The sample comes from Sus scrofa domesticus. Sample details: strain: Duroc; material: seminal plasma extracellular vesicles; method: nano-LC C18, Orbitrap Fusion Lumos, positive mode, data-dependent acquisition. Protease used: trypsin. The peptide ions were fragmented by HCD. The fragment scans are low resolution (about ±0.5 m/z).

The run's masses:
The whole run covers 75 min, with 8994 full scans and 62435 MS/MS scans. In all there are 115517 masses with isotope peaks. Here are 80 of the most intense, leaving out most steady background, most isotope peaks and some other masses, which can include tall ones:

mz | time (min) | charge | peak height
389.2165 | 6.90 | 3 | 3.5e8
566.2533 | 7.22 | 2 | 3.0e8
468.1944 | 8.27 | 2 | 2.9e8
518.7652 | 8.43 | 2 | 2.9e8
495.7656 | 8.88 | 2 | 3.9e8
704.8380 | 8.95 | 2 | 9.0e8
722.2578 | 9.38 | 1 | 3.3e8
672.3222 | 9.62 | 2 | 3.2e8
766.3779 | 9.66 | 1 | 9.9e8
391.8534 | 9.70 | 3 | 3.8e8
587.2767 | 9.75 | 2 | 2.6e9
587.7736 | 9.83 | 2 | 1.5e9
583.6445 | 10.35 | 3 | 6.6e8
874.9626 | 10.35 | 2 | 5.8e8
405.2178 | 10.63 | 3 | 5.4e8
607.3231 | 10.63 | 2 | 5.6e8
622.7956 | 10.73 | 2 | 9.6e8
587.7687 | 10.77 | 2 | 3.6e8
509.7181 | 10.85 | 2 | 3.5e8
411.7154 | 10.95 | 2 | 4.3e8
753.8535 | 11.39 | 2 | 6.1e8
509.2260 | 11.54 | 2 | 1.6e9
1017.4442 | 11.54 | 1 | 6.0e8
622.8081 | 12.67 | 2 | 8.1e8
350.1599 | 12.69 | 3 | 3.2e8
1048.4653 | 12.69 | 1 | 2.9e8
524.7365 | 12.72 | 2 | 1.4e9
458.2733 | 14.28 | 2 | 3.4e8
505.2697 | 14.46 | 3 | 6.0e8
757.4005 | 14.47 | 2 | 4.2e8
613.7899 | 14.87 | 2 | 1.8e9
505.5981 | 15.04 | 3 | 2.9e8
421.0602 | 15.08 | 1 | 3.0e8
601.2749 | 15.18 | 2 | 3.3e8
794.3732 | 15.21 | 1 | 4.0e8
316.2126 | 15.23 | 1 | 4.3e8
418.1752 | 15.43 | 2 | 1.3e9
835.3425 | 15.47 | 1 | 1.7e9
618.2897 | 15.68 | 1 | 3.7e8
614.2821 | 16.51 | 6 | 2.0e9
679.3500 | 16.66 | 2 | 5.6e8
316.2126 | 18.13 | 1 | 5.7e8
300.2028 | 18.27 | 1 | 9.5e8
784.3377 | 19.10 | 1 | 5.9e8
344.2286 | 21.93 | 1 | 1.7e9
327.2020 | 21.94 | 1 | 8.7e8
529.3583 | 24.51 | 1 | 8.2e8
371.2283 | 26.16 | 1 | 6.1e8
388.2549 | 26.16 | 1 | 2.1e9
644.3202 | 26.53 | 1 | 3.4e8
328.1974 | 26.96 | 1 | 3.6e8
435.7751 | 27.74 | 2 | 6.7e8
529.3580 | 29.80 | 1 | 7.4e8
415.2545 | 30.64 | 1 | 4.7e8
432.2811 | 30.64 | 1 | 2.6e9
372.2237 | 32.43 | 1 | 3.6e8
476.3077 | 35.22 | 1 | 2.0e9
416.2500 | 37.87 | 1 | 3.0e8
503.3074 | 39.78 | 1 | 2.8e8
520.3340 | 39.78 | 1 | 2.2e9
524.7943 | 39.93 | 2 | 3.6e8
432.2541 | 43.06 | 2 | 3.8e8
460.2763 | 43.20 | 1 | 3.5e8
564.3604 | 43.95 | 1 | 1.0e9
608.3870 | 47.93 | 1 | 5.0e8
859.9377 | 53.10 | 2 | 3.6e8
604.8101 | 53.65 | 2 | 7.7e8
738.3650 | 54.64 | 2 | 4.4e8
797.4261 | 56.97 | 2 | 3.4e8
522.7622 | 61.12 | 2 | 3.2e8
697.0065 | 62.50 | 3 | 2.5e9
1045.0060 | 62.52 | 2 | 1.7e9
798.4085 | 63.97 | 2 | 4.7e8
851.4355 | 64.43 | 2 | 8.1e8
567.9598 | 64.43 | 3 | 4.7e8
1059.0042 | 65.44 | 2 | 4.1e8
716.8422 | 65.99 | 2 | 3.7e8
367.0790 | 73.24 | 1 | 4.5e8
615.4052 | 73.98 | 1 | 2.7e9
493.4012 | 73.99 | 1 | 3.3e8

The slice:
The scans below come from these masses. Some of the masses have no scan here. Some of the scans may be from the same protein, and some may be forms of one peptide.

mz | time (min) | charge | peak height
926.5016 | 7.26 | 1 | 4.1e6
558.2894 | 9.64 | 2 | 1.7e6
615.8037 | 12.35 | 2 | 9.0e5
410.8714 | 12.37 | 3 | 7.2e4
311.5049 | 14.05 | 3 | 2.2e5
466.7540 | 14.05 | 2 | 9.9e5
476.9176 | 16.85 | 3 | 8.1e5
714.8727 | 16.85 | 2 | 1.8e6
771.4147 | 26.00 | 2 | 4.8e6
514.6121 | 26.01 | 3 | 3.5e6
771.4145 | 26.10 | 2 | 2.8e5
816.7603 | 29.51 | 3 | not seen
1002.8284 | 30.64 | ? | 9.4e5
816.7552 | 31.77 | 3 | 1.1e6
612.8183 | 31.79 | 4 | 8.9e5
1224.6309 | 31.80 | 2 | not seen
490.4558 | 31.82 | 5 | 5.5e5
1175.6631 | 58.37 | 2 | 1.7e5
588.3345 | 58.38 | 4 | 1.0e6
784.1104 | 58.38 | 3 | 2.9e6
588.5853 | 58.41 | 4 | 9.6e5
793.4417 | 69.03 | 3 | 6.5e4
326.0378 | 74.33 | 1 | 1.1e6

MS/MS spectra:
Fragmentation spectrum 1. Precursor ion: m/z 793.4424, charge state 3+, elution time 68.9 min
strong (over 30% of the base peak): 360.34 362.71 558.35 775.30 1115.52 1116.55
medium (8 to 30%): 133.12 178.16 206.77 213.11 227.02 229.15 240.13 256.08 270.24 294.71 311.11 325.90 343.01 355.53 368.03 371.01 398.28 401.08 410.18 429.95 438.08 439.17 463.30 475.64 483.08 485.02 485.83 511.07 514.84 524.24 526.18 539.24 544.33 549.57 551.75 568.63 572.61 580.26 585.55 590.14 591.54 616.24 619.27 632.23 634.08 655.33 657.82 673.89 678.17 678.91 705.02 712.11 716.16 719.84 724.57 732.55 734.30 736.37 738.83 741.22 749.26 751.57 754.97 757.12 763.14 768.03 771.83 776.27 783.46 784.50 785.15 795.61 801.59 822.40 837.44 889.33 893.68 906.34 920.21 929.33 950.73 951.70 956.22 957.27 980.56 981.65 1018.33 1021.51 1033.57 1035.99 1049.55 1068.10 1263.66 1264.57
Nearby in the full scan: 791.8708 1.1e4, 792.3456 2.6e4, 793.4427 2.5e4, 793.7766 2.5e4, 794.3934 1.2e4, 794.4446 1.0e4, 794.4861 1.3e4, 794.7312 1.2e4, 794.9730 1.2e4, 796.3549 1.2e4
Shortlist:
  [+27.9949]-AALNAVRLLVVDPETDERLQK (prob. 0.40)
Protein: Na(+)/H(+) exchange regulatory cofactor NHE-RF (NHERF1, A0A4X1SHQ2), if the peptide is right
Ion assignments: 544.33 is y4, 889.33 is y7, 1018.33 is y8, 1115.52 is y9, 558.35 is y9++, 906.34 is y15++, 398.28 is b4, 362.71 is b7++, 837.44 is b8, 1049.55 is b10, 1263.66 is b12, 256.08 is a3, 1264.57 is b12 isotope

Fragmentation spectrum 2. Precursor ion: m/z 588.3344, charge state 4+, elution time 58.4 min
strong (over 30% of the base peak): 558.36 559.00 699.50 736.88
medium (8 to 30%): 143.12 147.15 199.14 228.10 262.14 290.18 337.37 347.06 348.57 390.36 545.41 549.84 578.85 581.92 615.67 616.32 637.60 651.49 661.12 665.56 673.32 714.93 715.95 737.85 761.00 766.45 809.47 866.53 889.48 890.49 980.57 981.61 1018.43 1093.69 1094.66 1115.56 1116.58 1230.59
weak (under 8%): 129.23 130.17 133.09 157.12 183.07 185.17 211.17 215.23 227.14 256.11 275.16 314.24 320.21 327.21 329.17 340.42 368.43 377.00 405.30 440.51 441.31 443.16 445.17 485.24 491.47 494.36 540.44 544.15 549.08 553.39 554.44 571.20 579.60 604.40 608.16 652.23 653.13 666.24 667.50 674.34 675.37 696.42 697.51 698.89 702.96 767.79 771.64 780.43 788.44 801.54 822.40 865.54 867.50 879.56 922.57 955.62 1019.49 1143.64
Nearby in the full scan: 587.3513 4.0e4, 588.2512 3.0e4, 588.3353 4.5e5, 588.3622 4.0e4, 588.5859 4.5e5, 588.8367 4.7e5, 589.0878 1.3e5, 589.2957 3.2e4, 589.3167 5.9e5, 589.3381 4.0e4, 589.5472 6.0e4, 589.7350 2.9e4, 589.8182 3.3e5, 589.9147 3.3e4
Shortlist:
  AALNAVRLLVVDPETDERLQK (prob. 0.99)
Protein: Na(+)/H(+) exchange regulatory cofactor NHE-RF (NHERF1, A0A4X1SHQ2)
Ion assignments: 147.15 is y1, 275.16 is y2, 673.32 is y5, 337.37 is y5++, 788.44 is y6, 889.48 is y7, 1018.43 is y8, 1115.56 is y9, 558.36 is y9++, 1230.59 is y10, 615.67 is y10++, 665.56 is y11++, 714.93 is y12++, 955.62 is y16++, 637.60 is y16+++, 661.12 is y17+++, 699.50 is y18+++, 736.88 is y19+++, 143.12 is b2, 256.11 is b3, 540.44 is b6, 696.42 is b7, 348.57 is b7++, 809.47 is b8, 922.57 is b9, 1093.69 is b20-H2O++, 228.10 is a3, 674.34 is y5 isotope, 890.49 is y7 isotope, 1019.49 is y8 isotope, 1116.58 is y9 isotope

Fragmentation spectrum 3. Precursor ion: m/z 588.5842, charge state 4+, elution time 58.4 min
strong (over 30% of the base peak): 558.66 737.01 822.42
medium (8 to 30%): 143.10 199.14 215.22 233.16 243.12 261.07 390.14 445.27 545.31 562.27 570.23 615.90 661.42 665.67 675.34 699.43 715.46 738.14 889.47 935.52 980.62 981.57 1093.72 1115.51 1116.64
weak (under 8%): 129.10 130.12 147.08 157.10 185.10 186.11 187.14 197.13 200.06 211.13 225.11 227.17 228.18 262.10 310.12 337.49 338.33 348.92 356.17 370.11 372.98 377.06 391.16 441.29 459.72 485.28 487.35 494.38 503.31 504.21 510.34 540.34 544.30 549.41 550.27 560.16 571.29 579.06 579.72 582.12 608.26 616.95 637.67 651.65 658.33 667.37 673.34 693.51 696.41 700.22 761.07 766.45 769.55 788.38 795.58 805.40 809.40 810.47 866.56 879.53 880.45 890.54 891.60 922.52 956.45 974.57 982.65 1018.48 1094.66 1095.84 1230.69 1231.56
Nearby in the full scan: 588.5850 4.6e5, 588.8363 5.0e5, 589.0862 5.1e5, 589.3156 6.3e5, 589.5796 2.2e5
Shortlist:
  AALNAVRLLVVDPETDERLQK at M+1 (prob. 0.99)
Protein: Na(+)/H(+) exchange regulatory cofactor NHE-RF (NHERF1, A0A4X1SHQ2)
Ion assignments: 147.08 is y1, 544.30 is y4, 673.34 is y5, 788.38 is y6, 889.47 is y7, 445.27 is y7++, 1018.48 is y8, 1115.51 is y9, 558.66 is y9++, 1230.69 is y10, 615.90 is y10++, 665.67 is y11++, 661.42 is y17+++, 699.43 is y18+++, 737.01 is y19+++, 143.10 is b2, 441.29 is b5, 540.34 is b6, 696.41 is b7, 809.40 is b8, 922.52 is b9, 1093.72 is b20-H2O++, 890.54 is y7 isotope, 1231.56 is y10 isotope

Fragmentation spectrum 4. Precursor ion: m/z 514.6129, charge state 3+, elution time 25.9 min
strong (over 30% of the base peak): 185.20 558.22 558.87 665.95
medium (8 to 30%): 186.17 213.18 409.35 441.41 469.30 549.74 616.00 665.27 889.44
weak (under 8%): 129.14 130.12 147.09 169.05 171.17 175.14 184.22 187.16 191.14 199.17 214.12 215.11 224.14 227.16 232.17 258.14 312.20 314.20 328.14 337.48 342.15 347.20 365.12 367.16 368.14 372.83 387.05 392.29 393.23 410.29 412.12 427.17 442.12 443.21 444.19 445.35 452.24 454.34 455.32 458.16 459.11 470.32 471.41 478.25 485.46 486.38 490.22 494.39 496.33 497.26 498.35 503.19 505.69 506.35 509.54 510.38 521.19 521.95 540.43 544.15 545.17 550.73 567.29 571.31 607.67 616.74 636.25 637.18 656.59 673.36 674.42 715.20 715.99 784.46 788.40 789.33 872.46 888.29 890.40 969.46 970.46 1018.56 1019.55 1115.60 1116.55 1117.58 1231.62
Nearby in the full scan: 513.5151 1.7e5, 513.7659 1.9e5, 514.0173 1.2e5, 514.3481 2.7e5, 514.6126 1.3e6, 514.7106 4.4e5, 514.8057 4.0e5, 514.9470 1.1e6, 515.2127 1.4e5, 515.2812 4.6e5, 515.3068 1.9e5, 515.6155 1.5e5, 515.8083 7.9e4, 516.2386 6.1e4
Relative to scan 2, the neutral mass is about 808.49 Da lighter. Recurring here: that scan's y5, y6, y7, y8, y9, y9++, y10++ and y11++.
Shortlist:
  LVVDPETDERLQK (prob. 0.99)
Protein: Na(+)/H(+) exchange regulatory cofactor NHE-RF (NHERF1, A0A4X1SHQ2)
Ion assignments: 147.09 is y1, 673.36 is y5, 788.40 is y6, 889.44 is y7, 445.35 is y7++, 1018.56 is y8, 1115.60 is y9, 558.22 is y9++, 616.00 is y10++, 665.27 is y11++, 213.18 is b2, 409.35 is b4-H2O, 506.35 is b5-H2O, 185.20 is a2, 549.74 is y9-NH3++ or y9-H2O++, 410.29 is b4-H2O isotope, 789.33 is y6 isotope, 1019.55 is y8 isotope

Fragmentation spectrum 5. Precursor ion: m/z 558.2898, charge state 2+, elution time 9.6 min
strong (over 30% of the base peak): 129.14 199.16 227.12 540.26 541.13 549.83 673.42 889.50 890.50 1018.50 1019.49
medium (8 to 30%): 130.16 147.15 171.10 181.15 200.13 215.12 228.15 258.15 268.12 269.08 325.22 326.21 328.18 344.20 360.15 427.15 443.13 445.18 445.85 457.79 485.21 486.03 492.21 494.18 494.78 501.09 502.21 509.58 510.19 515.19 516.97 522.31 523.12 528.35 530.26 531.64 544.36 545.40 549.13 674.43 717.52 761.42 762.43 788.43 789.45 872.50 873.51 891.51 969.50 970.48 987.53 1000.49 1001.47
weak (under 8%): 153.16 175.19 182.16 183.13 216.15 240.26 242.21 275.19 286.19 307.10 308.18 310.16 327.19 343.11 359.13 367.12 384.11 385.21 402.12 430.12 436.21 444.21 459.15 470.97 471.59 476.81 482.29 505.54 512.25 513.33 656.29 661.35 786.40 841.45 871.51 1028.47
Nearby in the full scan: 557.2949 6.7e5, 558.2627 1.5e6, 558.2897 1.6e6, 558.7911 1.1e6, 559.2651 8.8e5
Relative to scan 4, the neutral mass is about 426.25 Da lighter. Shared peaks include that scan's y1, y5, y6, y7 and y8.
Shortlist:
  PETDERLQK (prob. 0.99)
Protein: Na(+)/H(+) exchange regulatory cofactor NHE-RF (NHERF1, A0A4X1SHQ2)
Ion assignments: 147.15 is y1, 275.19 is y2, 544.36 is y4, 673.42 is y5, 788.43 is y6, 889.50 is y7, 1018.50 is y8, 227.12 is b2, 328.18 is b3, 443.13 is b4, 841.45 is b7, 969.50 is b8, 129.14 is y1-H2O, 258.15 is y2-NH3, 656.29 is y5-NH3, 871.51 is y7-H2O, 872.50 is y7-NH3, 1000.49 is y8-H2O, 1001.47 is y8-NH3, 310.16 is b3-H2O, 199.16 is a2, 674.43 is y5 isotope, 789.45 is y6 isotope, 873.51 is y7-NH3 isotope, 1019.49 is y8 isotope

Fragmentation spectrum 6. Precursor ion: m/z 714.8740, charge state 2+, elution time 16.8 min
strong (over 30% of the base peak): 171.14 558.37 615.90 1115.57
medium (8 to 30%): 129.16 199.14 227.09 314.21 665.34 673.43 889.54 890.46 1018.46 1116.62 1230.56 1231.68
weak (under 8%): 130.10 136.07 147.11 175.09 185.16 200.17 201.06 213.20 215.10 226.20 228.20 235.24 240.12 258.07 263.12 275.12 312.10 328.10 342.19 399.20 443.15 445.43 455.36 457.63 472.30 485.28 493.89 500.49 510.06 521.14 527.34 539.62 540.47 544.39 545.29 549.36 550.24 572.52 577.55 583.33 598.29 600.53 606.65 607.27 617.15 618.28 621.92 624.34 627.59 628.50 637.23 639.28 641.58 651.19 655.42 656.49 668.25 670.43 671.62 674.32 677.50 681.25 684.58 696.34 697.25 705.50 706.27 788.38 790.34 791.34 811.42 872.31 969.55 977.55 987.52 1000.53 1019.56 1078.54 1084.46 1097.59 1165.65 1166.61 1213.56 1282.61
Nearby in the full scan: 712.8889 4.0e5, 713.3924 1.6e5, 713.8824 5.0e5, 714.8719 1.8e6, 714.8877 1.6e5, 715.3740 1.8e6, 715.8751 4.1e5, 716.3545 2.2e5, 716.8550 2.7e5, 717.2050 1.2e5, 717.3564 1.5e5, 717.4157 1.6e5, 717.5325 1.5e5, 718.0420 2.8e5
Relative to scan 4, this peptide measures about 113.08 Da lighter. Recurring here: scan 4's y5, y6, y7, y8, y9, y9++, y10++ and y11++.
Shortlist:
  VVDPETDERLQK (prob. 0.99)
Protein: Na(+)/H(+) exchange regulatory cofactor NHE-RF (NHERF1, A0A4X1SHQ2)
Ion assignments: 147.11 is y1, 275.12 is y2, 544.39 is y4, 673.43 is y5, 788.38 is y6, 889.54 is y7, 1018.46 is y8, 1115.57 is y9, 558.37 is y9++, 1230.56 is y10, 615.90 is y10++, 665.34 is y11++, 199.14 is b2, 314.21 is b3, 1282.61 is b11, 129.16 is y1-H2O, 527.34 is y4-NH3, 655.42 is y5-H2O, 1000.53 is y8-H2O, 1097.59 is y9-H2O, 1213.56 is y10-NH3, 171.14 is a2, 674.32 is y5 isotope, 890.46 is y7 isotope, 1019.56 is y8 isotope, 1116.62 is y9 isotope, 1231.68 is y10 isotope

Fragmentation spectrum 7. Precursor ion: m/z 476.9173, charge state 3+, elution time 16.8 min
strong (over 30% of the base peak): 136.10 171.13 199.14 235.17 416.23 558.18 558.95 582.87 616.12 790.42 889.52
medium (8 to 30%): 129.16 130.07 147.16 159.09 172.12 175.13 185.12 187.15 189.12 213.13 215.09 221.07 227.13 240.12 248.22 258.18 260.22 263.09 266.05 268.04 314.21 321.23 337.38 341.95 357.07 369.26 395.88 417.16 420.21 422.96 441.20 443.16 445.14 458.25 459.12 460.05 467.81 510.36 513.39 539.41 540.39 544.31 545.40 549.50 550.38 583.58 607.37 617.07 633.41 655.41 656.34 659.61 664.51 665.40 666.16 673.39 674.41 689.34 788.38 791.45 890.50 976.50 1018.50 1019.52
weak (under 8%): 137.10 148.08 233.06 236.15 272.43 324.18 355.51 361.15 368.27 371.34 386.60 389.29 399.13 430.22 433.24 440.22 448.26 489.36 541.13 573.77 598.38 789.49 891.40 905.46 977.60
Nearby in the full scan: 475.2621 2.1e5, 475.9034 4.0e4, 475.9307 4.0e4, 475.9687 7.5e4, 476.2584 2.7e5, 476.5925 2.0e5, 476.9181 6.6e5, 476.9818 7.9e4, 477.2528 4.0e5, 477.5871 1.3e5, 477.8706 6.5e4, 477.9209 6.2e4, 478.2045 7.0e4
Same neutral mass as scan 6, in a different charge state and at about the same time. The peaks in common include that scan's y1, y4, y5, y6, y7, y8, y9++ and y10++.
Shortlist:
  VVDPETDERLQK (prob. 0.99)
Protein: Na(+)/H(+) exchange regulatory cofactor NHE-RF (NHERF1, A0A4X1SHQ2)
Ion assignments: 147.16 is y1, 544.31 is y4, 673.39 is y5, 337.38 is y5++, 788.38 is y6, 889.52 is y7, 445.14 is y7++, 1018.50 is y8, 558.18 is y9++, 616.12 is y10++, 199.14 is b2, 314.21 is b3, 321.23 is b6++, 443.16 is b8++, 258.18 is y2-NH3, 655.41 is y5-H2O, 171.13 is a2, 656.34 is y5-NH3 or y11-H2O++, 674.41 is y5 isotope, 789.49 is y6 isotope, 890.50 is y7 isotope, 1019.52 is y8 isotope

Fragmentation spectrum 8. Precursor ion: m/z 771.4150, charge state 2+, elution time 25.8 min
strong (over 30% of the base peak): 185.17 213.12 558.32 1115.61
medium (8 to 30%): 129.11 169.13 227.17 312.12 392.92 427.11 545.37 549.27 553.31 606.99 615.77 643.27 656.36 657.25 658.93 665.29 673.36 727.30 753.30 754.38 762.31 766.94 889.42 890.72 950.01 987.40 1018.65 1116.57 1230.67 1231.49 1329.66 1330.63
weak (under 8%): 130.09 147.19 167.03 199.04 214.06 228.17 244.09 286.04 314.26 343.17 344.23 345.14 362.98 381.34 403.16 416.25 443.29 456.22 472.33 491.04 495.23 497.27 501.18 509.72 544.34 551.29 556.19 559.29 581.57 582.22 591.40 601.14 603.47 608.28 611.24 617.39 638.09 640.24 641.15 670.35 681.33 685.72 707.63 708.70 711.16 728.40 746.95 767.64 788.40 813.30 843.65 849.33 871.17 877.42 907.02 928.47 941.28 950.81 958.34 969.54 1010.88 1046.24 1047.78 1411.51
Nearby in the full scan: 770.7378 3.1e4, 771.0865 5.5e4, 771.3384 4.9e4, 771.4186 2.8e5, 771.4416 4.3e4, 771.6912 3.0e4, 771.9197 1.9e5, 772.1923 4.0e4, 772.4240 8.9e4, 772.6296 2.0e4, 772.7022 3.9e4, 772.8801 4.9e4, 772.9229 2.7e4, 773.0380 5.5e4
Same neutral mass as scan 4, in a different charge state and at about the same time. The peaks in common include that scan's y5, y6, y7, y8, y9, y9++, y10++ and y11++.
Shortlist:
  LVVDPETDERLQK (prob. 0.99)
Protein: Na(+)/H(+) exchange regulatory cofactor NHE-RF (NHERF1, A0A4X1SHQ2)
Ion assignments: 147.19 is y1, 544.34 is y4, 673.36 is y5, 788.40 is y6, 889.42 is y7, 1018.65 is y8, 509.72 is y8++, 1115.61 is y9, 558.32 is y9++, 1230.67 is y10, 615.77 is y10++, 1329.66 is y11, 665.29 is y11++, 213.12 is b2, 312.12 is b3, 427.11 is b4, 754.38 is b7, 129.11 is y1-H2O, 549.27 is y9-H2O++, 606.99 is y10-H2O++, 185.17 is a2, 656.36 is y5-NH3 or y11-H2O++, 762.31 is precursor-H2O++, 1116.57 is y9 isotope, 1231.49 is y10 isotope, 1330.63 is y11 isotope

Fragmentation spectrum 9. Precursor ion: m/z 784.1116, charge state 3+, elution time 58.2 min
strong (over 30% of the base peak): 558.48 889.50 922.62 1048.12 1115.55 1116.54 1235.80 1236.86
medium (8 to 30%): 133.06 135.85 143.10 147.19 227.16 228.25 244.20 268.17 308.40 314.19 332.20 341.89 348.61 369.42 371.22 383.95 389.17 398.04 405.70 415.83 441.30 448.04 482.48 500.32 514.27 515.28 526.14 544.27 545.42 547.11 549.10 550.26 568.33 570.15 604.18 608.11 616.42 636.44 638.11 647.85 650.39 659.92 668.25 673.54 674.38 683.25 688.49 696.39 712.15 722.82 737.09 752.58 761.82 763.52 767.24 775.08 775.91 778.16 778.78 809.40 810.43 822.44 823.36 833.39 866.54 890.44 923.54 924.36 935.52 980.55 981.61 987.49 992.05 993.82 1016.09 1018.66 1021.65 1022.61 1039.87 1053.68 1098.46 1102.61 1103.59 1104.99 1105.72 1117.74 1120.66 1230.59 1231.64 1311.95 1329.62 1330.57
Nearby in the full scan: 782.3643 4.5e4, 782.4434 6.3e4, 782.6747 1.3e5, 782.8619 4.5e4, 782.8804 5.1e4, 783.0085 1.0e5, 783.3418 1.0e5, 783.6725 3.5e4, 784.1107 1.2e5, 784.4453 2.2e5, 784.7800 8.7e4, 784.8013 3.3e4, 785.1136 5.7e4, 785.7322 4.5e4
The same neutral mass as scan 2, in a different charge state and at about the same time. Shared peaks include that scan's b9, y1, y5, y7, y8, y9, y9++ and y10.
Shortlist:
  AALNAVRLLVVDPETDERLQK (prob. 0.99)
Protein: Na(+)/H(+) exchange regulatory cofactor NHE-RF (NHERF1, A0A4X1SHQ2)
Ion assignments: 147.19 is y1, 544.27 is y4, 673.54 is y5, 889.50 is y7, 1018.66 is y8, 1115.55 is y9, 558.48 is y9++, 1230.59 is y10, 1329.62 is y11, 1048.12 is y18++, 143.10 is b2, 441.30 is b5, 696.39 is b7, 922.62 is b9, 1021.65 is b10, 1120.66 is b11, 1235.80 is b12, 1102.61 is b20++, 371.22 is y3-NH3, 674.38 is y5 isotope, 890.44 is y7 isotope, 923.54 is b9 isotope, 1022.61 is b10 isotope, 1116.54 is y9 isotope, 1231.64 is y10 isotope, 1236.86 is b12 isotope, 1330.57 is y11 isotope

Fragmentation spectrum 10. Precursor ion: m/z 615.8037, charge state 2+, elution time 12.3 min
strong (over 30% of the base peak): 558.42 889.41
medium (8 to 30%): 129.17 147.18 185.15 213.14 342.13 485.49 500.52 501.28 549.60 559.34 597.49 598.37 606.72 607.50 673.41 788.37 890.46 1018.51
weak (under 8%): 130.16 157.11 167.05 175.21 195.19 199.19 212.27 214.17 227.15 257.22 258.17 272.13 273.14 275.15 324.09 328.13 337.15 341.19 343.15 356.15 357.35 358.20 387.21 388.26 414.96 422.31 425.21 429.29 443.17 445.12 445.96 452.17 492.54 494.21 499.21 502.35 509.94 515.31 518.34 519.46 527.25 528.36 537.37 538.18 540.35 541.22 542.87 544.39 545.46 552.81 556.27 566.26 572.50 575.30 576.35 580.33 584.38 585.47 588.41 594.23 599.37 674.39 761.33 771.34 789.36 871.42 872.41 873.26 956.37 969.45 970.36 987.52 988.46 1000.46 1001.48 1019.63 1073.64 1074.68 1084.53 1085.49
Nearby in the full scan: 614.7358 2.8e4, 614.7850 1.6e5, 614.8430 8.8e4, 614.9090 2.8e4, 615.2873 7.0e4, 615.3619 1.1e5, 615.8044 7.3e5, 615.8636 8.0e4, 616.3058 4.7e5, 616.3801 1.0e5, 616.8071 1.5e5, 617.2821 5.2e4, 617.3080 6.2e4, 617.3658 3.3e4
Relative to scan 5, the neutral mass is about 115.03 Da heavier. The peaks in common include scan 5's y1, y2, y4, y5, y6, y7 and y8. Shifted by that mass: that scan's b2 to 342.13 (b3 here), b3 to 443.17 (b4 here), b7 to 956.37 (b8 here), b8 to 1084.53 (b9 here).
Shortlist:
  DPETDERLQK (prob. 0.99)
Protein: Na(+)/H(+) exchange regulatory cofactor NHE-RF (NHERF1, A0A4X1SHQ2)
Ion assignments: 147.18 is y1, 275.15 is y2, 388.26 is y3, 544.39 is y4, 673.41 is y5, 788.37 is y6, 889.41 is y7, 1018.51 is y8, 213.14 is b2, 342.13 is b3, 443.17 is b4, 956.37 is b8, 1084.53 is b9, 129.17 is y1-H2O, 258.17 is y2-NH3, 871.42 is y7-H2O, 1000.46 is y8-H2O, 195.19 is b2-H2O, 324.09 is b3-H2O, 425.21 is b4-H2O, 185.15 is a2, 558.42 is y9++ or b5, 606.72 is precursor-H2O++, 674.39 is y5 isotope, 789.36 is y6 isotope, 890.46 is y7 isotope, 1019.63 is y8 isotope

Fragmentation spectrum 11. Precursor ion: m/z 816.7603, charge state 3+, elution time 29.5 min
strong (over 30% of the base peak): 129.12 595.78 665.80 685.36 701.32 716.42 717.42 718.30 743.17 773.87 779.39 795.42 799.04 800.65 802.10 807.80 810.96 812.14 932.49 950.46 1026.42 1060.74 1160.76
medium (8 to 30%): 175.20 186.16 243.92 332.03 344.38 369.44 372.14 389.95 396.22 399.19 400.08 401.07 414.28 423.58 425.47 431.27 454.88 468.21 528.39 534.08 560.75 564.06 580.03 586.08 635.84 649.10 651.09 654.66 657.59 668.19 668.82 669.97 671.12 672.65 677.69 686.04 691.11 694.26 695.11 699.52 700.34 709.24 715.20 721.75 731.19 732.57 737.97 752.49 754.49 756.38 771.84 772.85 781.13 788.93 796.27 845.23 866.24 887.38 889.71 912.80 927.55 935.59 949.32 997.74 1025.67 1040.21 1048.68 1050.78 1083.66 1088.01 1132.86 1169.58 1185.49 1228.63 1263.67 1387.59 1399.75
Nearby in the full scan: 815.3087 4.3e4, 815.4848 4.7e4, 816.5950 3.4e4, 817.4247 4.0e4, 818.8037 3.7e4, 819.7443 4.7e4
Shortlist:
  KGPNGYGFNLHSDKSKPGQFIR at M+1 (prob. 0.99)
Protein: Na(+)/H(+) exchange regulatory cofactor NHE-RF (NHERF1, A0A4X1SHQ2)
Ion assignments: 175.20 is y1, 717.42 is y6, 932.49 is y8, 1060.74 is y9, 1399.75 is y12, 887.38 is y15++, 997.74 is y17++, 1026.42 is y18++, 773.87 is y21+++, 186.16 is b2, 935.59 is b9, 468.21 is b9++, 1048.68 is b10, 1185.49 is b11, 1387.59 is b13, 694.26 is b13++, 802.10 is b15++, 866.24 is b16++, 685.36 is b13-H2O++, 700.34 is y12++ or y6-NH3

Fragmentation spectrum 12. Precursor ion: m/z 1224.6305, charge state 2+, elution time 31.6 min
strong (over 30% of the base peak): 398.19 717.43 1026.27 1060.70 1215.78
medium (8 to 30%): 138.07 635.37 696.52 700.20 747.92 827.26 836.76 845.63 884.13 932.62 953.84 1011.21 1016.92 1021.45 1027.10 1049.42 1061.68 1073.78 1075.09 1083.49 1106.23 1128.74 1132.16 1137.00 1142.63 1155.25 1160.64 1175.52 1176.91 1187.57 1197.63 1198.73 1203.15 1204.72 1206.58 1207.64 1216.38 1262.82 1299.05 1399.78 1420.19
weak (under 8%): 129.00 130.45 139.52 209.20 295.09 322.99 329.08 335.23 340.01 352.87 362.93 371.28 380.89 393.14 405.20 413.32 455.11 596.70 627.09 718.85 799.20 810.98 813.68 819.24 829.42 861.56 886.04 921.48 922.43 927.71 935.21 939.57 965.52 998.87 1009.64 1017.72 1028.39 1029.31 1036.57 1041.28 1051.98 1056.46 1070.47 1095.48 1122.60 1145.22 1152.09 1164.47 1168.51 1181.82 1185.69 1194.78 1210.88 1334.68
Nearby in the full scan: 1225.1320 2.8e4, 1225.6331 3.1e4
Shortlist:
  KGPN[+0.9840]GYGFNLHSDKSKPGQFIR (prob. 0.98)
Protein: Na(+)/H(+) exchange regulatory cofactor NHE-RF (NHERF1, A0A4X1SHQ2)
Ion assignments: 717.43 is y6, 845.63 is y7, 932.62 is y8, 1060.70 is y9, 1262.82 is y11, 1399.78 is y12, 1026.27 is y18++, 1083.49 is y19++, 1132.16 is y20++, 1160.64 is y21++, 398.19 is b4, 455.11 is b5, 1049.42 is b10, 747.92 is y13-H2O++, 1168.51 is b11-H2O, 1021.45 is a10, 1215.78 is precursor-H2O++, 1061.68 is y9 isotope

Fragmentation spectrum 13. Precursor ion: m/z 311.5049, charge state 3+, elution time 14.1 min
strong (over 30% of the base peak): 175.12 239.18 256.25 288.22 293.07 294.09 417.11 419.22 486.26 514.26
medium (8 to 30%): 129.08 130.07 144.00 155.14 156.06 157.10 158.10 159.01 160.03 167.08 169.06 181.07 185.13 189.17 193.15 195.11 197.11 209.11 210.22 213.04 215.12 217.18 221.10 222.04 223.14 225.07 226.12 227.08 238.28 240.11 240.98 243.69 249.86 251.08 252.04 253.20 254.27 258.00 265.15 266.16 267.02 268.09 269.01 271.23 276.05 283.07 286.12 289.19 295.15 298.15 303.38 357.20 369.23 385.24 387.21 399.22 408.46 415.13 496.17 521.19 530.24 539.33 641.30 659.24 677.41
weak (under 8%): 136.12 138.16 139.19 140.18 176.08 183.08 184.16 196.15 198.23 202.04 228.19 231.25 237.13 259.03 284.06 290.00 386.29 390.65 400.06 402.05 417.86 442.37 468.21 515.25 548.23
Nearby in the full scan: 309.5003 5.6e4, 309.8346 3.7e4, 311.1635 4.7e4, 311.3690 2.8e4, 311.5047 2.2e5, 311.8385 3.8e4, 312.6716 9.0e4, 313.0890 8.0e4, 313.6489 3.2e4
Shortlist:
  VREEMLR (prob. 0.99)
Protein: Na(+)/H(+) exchange regulatory cofactor NHE-RF (NHERF1, A0A4X1SHQ2)
Ion assignments: 175.12 is y1, 288.22 is y2, 419.22 is y3, 548.23 is y4, 677.41 is y5, 417.11 is y6++, 256.25 is b2, 385.24 is b3, 514.26 is b4, 158.10 is y1-NH3, 271.23 is y2-NH3, 239.18 is b2-NH3, 357.20 is a3, 386.29 is b3 isotope, 515.25 is b4 isotope

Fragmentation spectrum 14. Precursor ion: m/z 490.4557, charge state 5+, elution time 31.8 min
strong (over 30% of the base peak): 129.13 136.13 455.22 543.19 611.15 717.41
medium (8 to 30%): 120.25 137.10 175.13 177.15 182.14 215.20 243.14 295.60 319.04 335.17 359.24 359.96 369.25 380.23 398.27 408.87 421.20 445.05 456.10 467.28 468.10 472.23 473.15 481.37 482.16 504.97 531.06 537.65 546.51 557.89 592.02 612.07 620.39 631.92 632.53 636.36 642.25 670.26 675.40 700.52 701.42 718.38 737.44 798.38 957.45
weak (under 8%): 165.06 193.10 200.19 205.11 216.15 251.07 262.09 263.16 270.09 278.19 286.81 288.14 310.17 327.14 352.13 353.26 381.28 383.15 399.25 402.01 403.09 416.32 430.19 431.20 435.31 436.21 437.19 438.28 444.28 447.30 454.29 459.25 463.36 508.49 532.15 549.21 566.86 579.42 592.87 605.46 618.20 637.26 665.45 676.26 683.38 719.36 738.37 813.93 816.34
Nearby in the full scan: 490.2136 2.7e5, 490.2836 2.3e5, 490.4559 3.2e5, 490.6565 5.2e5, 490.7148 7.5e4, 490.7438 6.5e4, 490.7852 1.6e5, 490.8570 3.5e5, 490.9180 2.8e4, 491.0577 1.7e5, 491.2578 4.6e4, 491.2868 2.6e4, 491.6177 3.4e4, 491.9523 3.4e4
The same neutral mass as scan 12, in a different charge state and at about the same time. Recurring here: that scan's b4, b5 and y6.
Shortlist:
  KGPN[+0.9840]GYGFNLHSDKSKPGQFIR (prob. 0.90)
Protein: Na(+)/H(+) exchange regulatory cofactor NHE-RF (NHERF1, A0A4X1SHQ2)
Ion assignments: 175.13 is y1, 288.14 is y2, 435.31 is y3, 620.39 is y5, 717.41 is y6, 359.24 is y6++, 531.06 is y9++, 631.92 is y11++, 700.52 is y12++, 813.93 is y14++, 543.19 is y14+++, 611.15 is y16+++, 398.27 is b4, 455.22 is b5, 618.20 is b6, 675.40 is b7, 380.23 is b4-H2O, 437.19 is b5-H2O, 120.25 is imm(F), 136.13 is imm(Y), 456.10 is b5 isotope, 676.26 is b7 isotope, 718.38 is y6 isotope

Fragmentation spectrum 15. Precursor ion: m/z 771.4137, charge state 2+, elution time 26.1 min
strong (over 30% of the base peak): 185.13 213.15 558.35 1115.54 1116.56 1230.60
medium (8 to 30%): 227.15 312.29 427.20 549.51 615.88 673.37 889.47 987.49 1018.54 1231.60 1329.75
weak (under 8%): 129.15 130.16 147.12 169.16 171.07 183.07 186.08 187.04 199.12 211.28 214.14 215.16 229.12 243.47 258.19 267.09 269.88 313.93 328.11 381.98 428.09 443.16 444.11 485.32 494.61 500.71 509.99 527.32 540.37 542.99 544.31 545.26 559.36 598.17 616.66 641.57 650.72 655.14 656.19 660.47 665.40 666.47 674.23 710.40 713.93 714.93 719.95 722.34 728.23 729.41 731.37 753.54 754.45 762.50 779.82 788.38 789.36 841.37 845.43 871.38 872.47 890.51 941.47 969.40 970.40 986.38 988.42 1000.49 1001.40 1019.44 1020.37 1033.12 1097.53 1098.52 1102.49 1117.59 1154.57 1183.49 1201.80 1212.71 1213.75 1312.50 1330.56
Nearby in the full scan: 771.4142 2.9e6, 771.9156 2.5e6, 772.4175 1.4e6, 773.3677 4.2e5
Same precursor as scan 8 and at about the same time. The peaks in common include that scan's y7, y8, y9, y9++, y10, y10++, y11 and y11++.
Shortlist:
  LVVDPETDERLQK (prob. 0.99)
Protein: Na(+)/H(+) exchange regulatory cofactor NHE-RF (NHERF1, A0A4X1SHQ2)
Ion assignments: 147.12 is y1, 544.31 is y4, 673.37 is y5, 788.38 is y6, 889.47 is y7, 1018.54 is y8, 1115.54 is y9, 558.35 is y9++, 1230.60 is y10, 615.88 is y10++, 1329.75 is y11, 665.40 is y11++, 714.93 is y12++, 213.15 is b2, 312.29 is b3, 427.20 is b4, 1154.57 is b10, 129.15 is y1-H2O, 527.32 is y4-NH3, 871.38 is y7-H2O, 872.47 is y7-NH3, 1000.49 is y8-H2O, 1097.53 is y9-H2O, 1098.52 is y9-NH3, 549.51 is y9-H2O++, 185.13 is a2, 762.50 is precursor-H2O++, 428.09 is b4 isotope, 674.23 is y5 isotope, 789.36 is y6 isotope, 890.51 is y7 isotope, 1019.44 is y8 isotope, 1116.56 is y9 isotope, 1231.60 is y10 isotope, 1330.56 is y11 isotope

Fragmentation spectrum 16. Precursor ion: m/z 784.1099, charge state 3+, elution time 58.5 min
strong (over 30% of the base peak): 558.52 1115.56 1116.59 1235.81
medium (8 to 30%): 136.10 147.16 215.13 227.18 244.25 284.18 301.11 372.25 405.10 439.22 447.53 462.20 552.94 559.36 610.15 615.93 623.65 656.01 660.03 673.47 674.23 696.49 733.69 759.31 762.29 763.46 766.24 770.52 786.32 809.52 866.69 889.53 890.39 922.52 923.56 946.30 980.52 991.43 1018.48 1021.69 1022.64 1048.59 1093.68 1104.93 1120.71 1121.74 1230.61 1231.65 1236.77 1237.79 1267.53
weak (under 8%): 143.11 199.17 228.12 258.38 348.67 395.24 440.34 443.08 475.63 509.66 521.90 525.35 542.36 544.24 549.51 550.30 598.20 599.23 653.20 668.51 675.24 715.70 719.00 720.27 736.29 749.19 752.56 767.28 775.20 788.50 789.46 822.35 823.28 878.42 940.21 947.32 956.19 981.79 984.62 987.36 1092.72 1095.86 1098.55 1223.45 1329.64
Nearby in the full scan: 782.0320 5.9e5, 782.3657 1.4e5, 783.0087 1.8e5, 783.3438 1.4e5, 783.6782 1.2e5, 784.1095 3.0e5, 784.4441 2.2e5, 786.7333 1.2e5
Same neutral mass as scan 2, in a different charge state and at about the same time. Recurring here: that scan's y5, y6, y7, y8, y9, y9++, y10 and y10++.
Shortlist:
  AALNAVRLLVVDPETDERLQK (prob. 0.99)
Protein: Na(+)/H(+) exchange regulatory cofactor NHE-RF (NHERF1, A0A4X1SHQ2)
Ion assignments: 147.16 is y1, 544.24 is y4, 673.47 is y5, 788.50 is y6, 889.53 is y7, 1018.48 is y8, 1115.56 is y9, 558.52 is y9++, 1230.61 is y10, 615.93 is y10++, 1329.64 is y11, 991.43 is y17++, 1104.93 is y19++, 143.11 is b2, 696.49 is b7, 809.52 is b8, 922.52 is b9, 1021.69 is b10, 1120.71 is b11, 1235.81 is b12, 1098.55 is y9-NH3, 1093.68 is b20-H2O++, 890.39 is y7 isotope, 1022.64 is b10 isotope, 1116.59 is y9 isotope, 1121.74 is b11 isotope, 1231.65 is y10 isotope, 1236.77 is b12 isotope

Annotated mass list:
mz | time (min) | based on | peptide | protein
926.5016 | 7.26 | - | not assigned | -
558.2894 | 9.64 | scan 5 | PETDERLQK | NHERF1
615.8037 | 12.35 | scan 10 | DPETDERLQK | NHERF1
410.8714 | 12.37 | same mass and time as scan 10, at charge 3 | DPETDERLQK | NHERF1
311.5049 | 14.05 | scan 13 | VREEMLR | NHERF1
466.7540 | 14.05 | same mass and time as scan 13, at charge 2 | VREEMLR | NHERF1
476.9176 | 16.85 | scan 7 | VVDPETDERLQK | NHERF1
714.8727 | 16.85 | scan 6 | VVDPETDERLQK | NHERF1
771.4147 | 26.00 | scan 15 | LVVDPETDERLQK | NHERF1
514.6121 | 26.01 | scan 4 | LVVDPETDERLQK | NHERF1
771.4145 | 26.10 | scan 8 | LVVDPETDERLQK | NHERF1
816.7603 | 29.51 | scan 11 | KGPNGYGFNLHSDKSKPGQFIR at M+1 | NHERF1
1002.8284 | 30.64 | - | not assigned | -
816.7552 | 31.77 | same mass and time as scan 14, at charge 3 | KGPN[+0.9840]GYGFNLHSDKSKPGQFIR | NHERF1
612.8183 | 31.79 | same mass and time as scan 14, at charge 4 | KGPN[+0.9840]GYGFNLHSDKSKPGQFIR | NHERF1
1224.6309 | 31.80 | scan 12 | KGPN[+0.9840]GYGFNLHSDKSKPGQFIR | NHERF1
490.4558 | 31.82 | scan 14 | KGPN[+0.9840]GYGFNLHSDKSKPGQFIR | NHERF1
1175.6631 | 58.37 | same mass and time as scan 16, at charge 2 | AALNAVRLLVVDPETDERLQK | NHERF1
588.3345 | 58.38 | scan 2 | AALNAVRLLVVDPETDERLQK | NHERF1
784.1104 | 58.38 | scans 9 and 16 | AALNAVRLLVVDPETDERLQK | NHERF1
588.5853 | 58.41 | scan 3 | AALNAVRLLVVDPETDERLQK at M+1 | NHERF1
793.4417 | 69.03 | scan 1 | [+27.9949]-AALNAVRLLVVDPETDERLQK (only a guess) | NHERF1, if the peptide is right
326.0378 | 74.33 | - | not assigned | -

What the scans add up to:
- Scans 2, 3, 4, 5, 6, 7, 8, 9, 10, 11, 12, 13, 14, 15 and 16: 7 peptides of Na(+)/H(+) exchange regulatory cofactor NHE-RF (NHERF1, A0A4X1SHQ2). These scans cover residues 81-101, 106-112 and 166-187 of its 365 residues. Scan 1 may belong here too.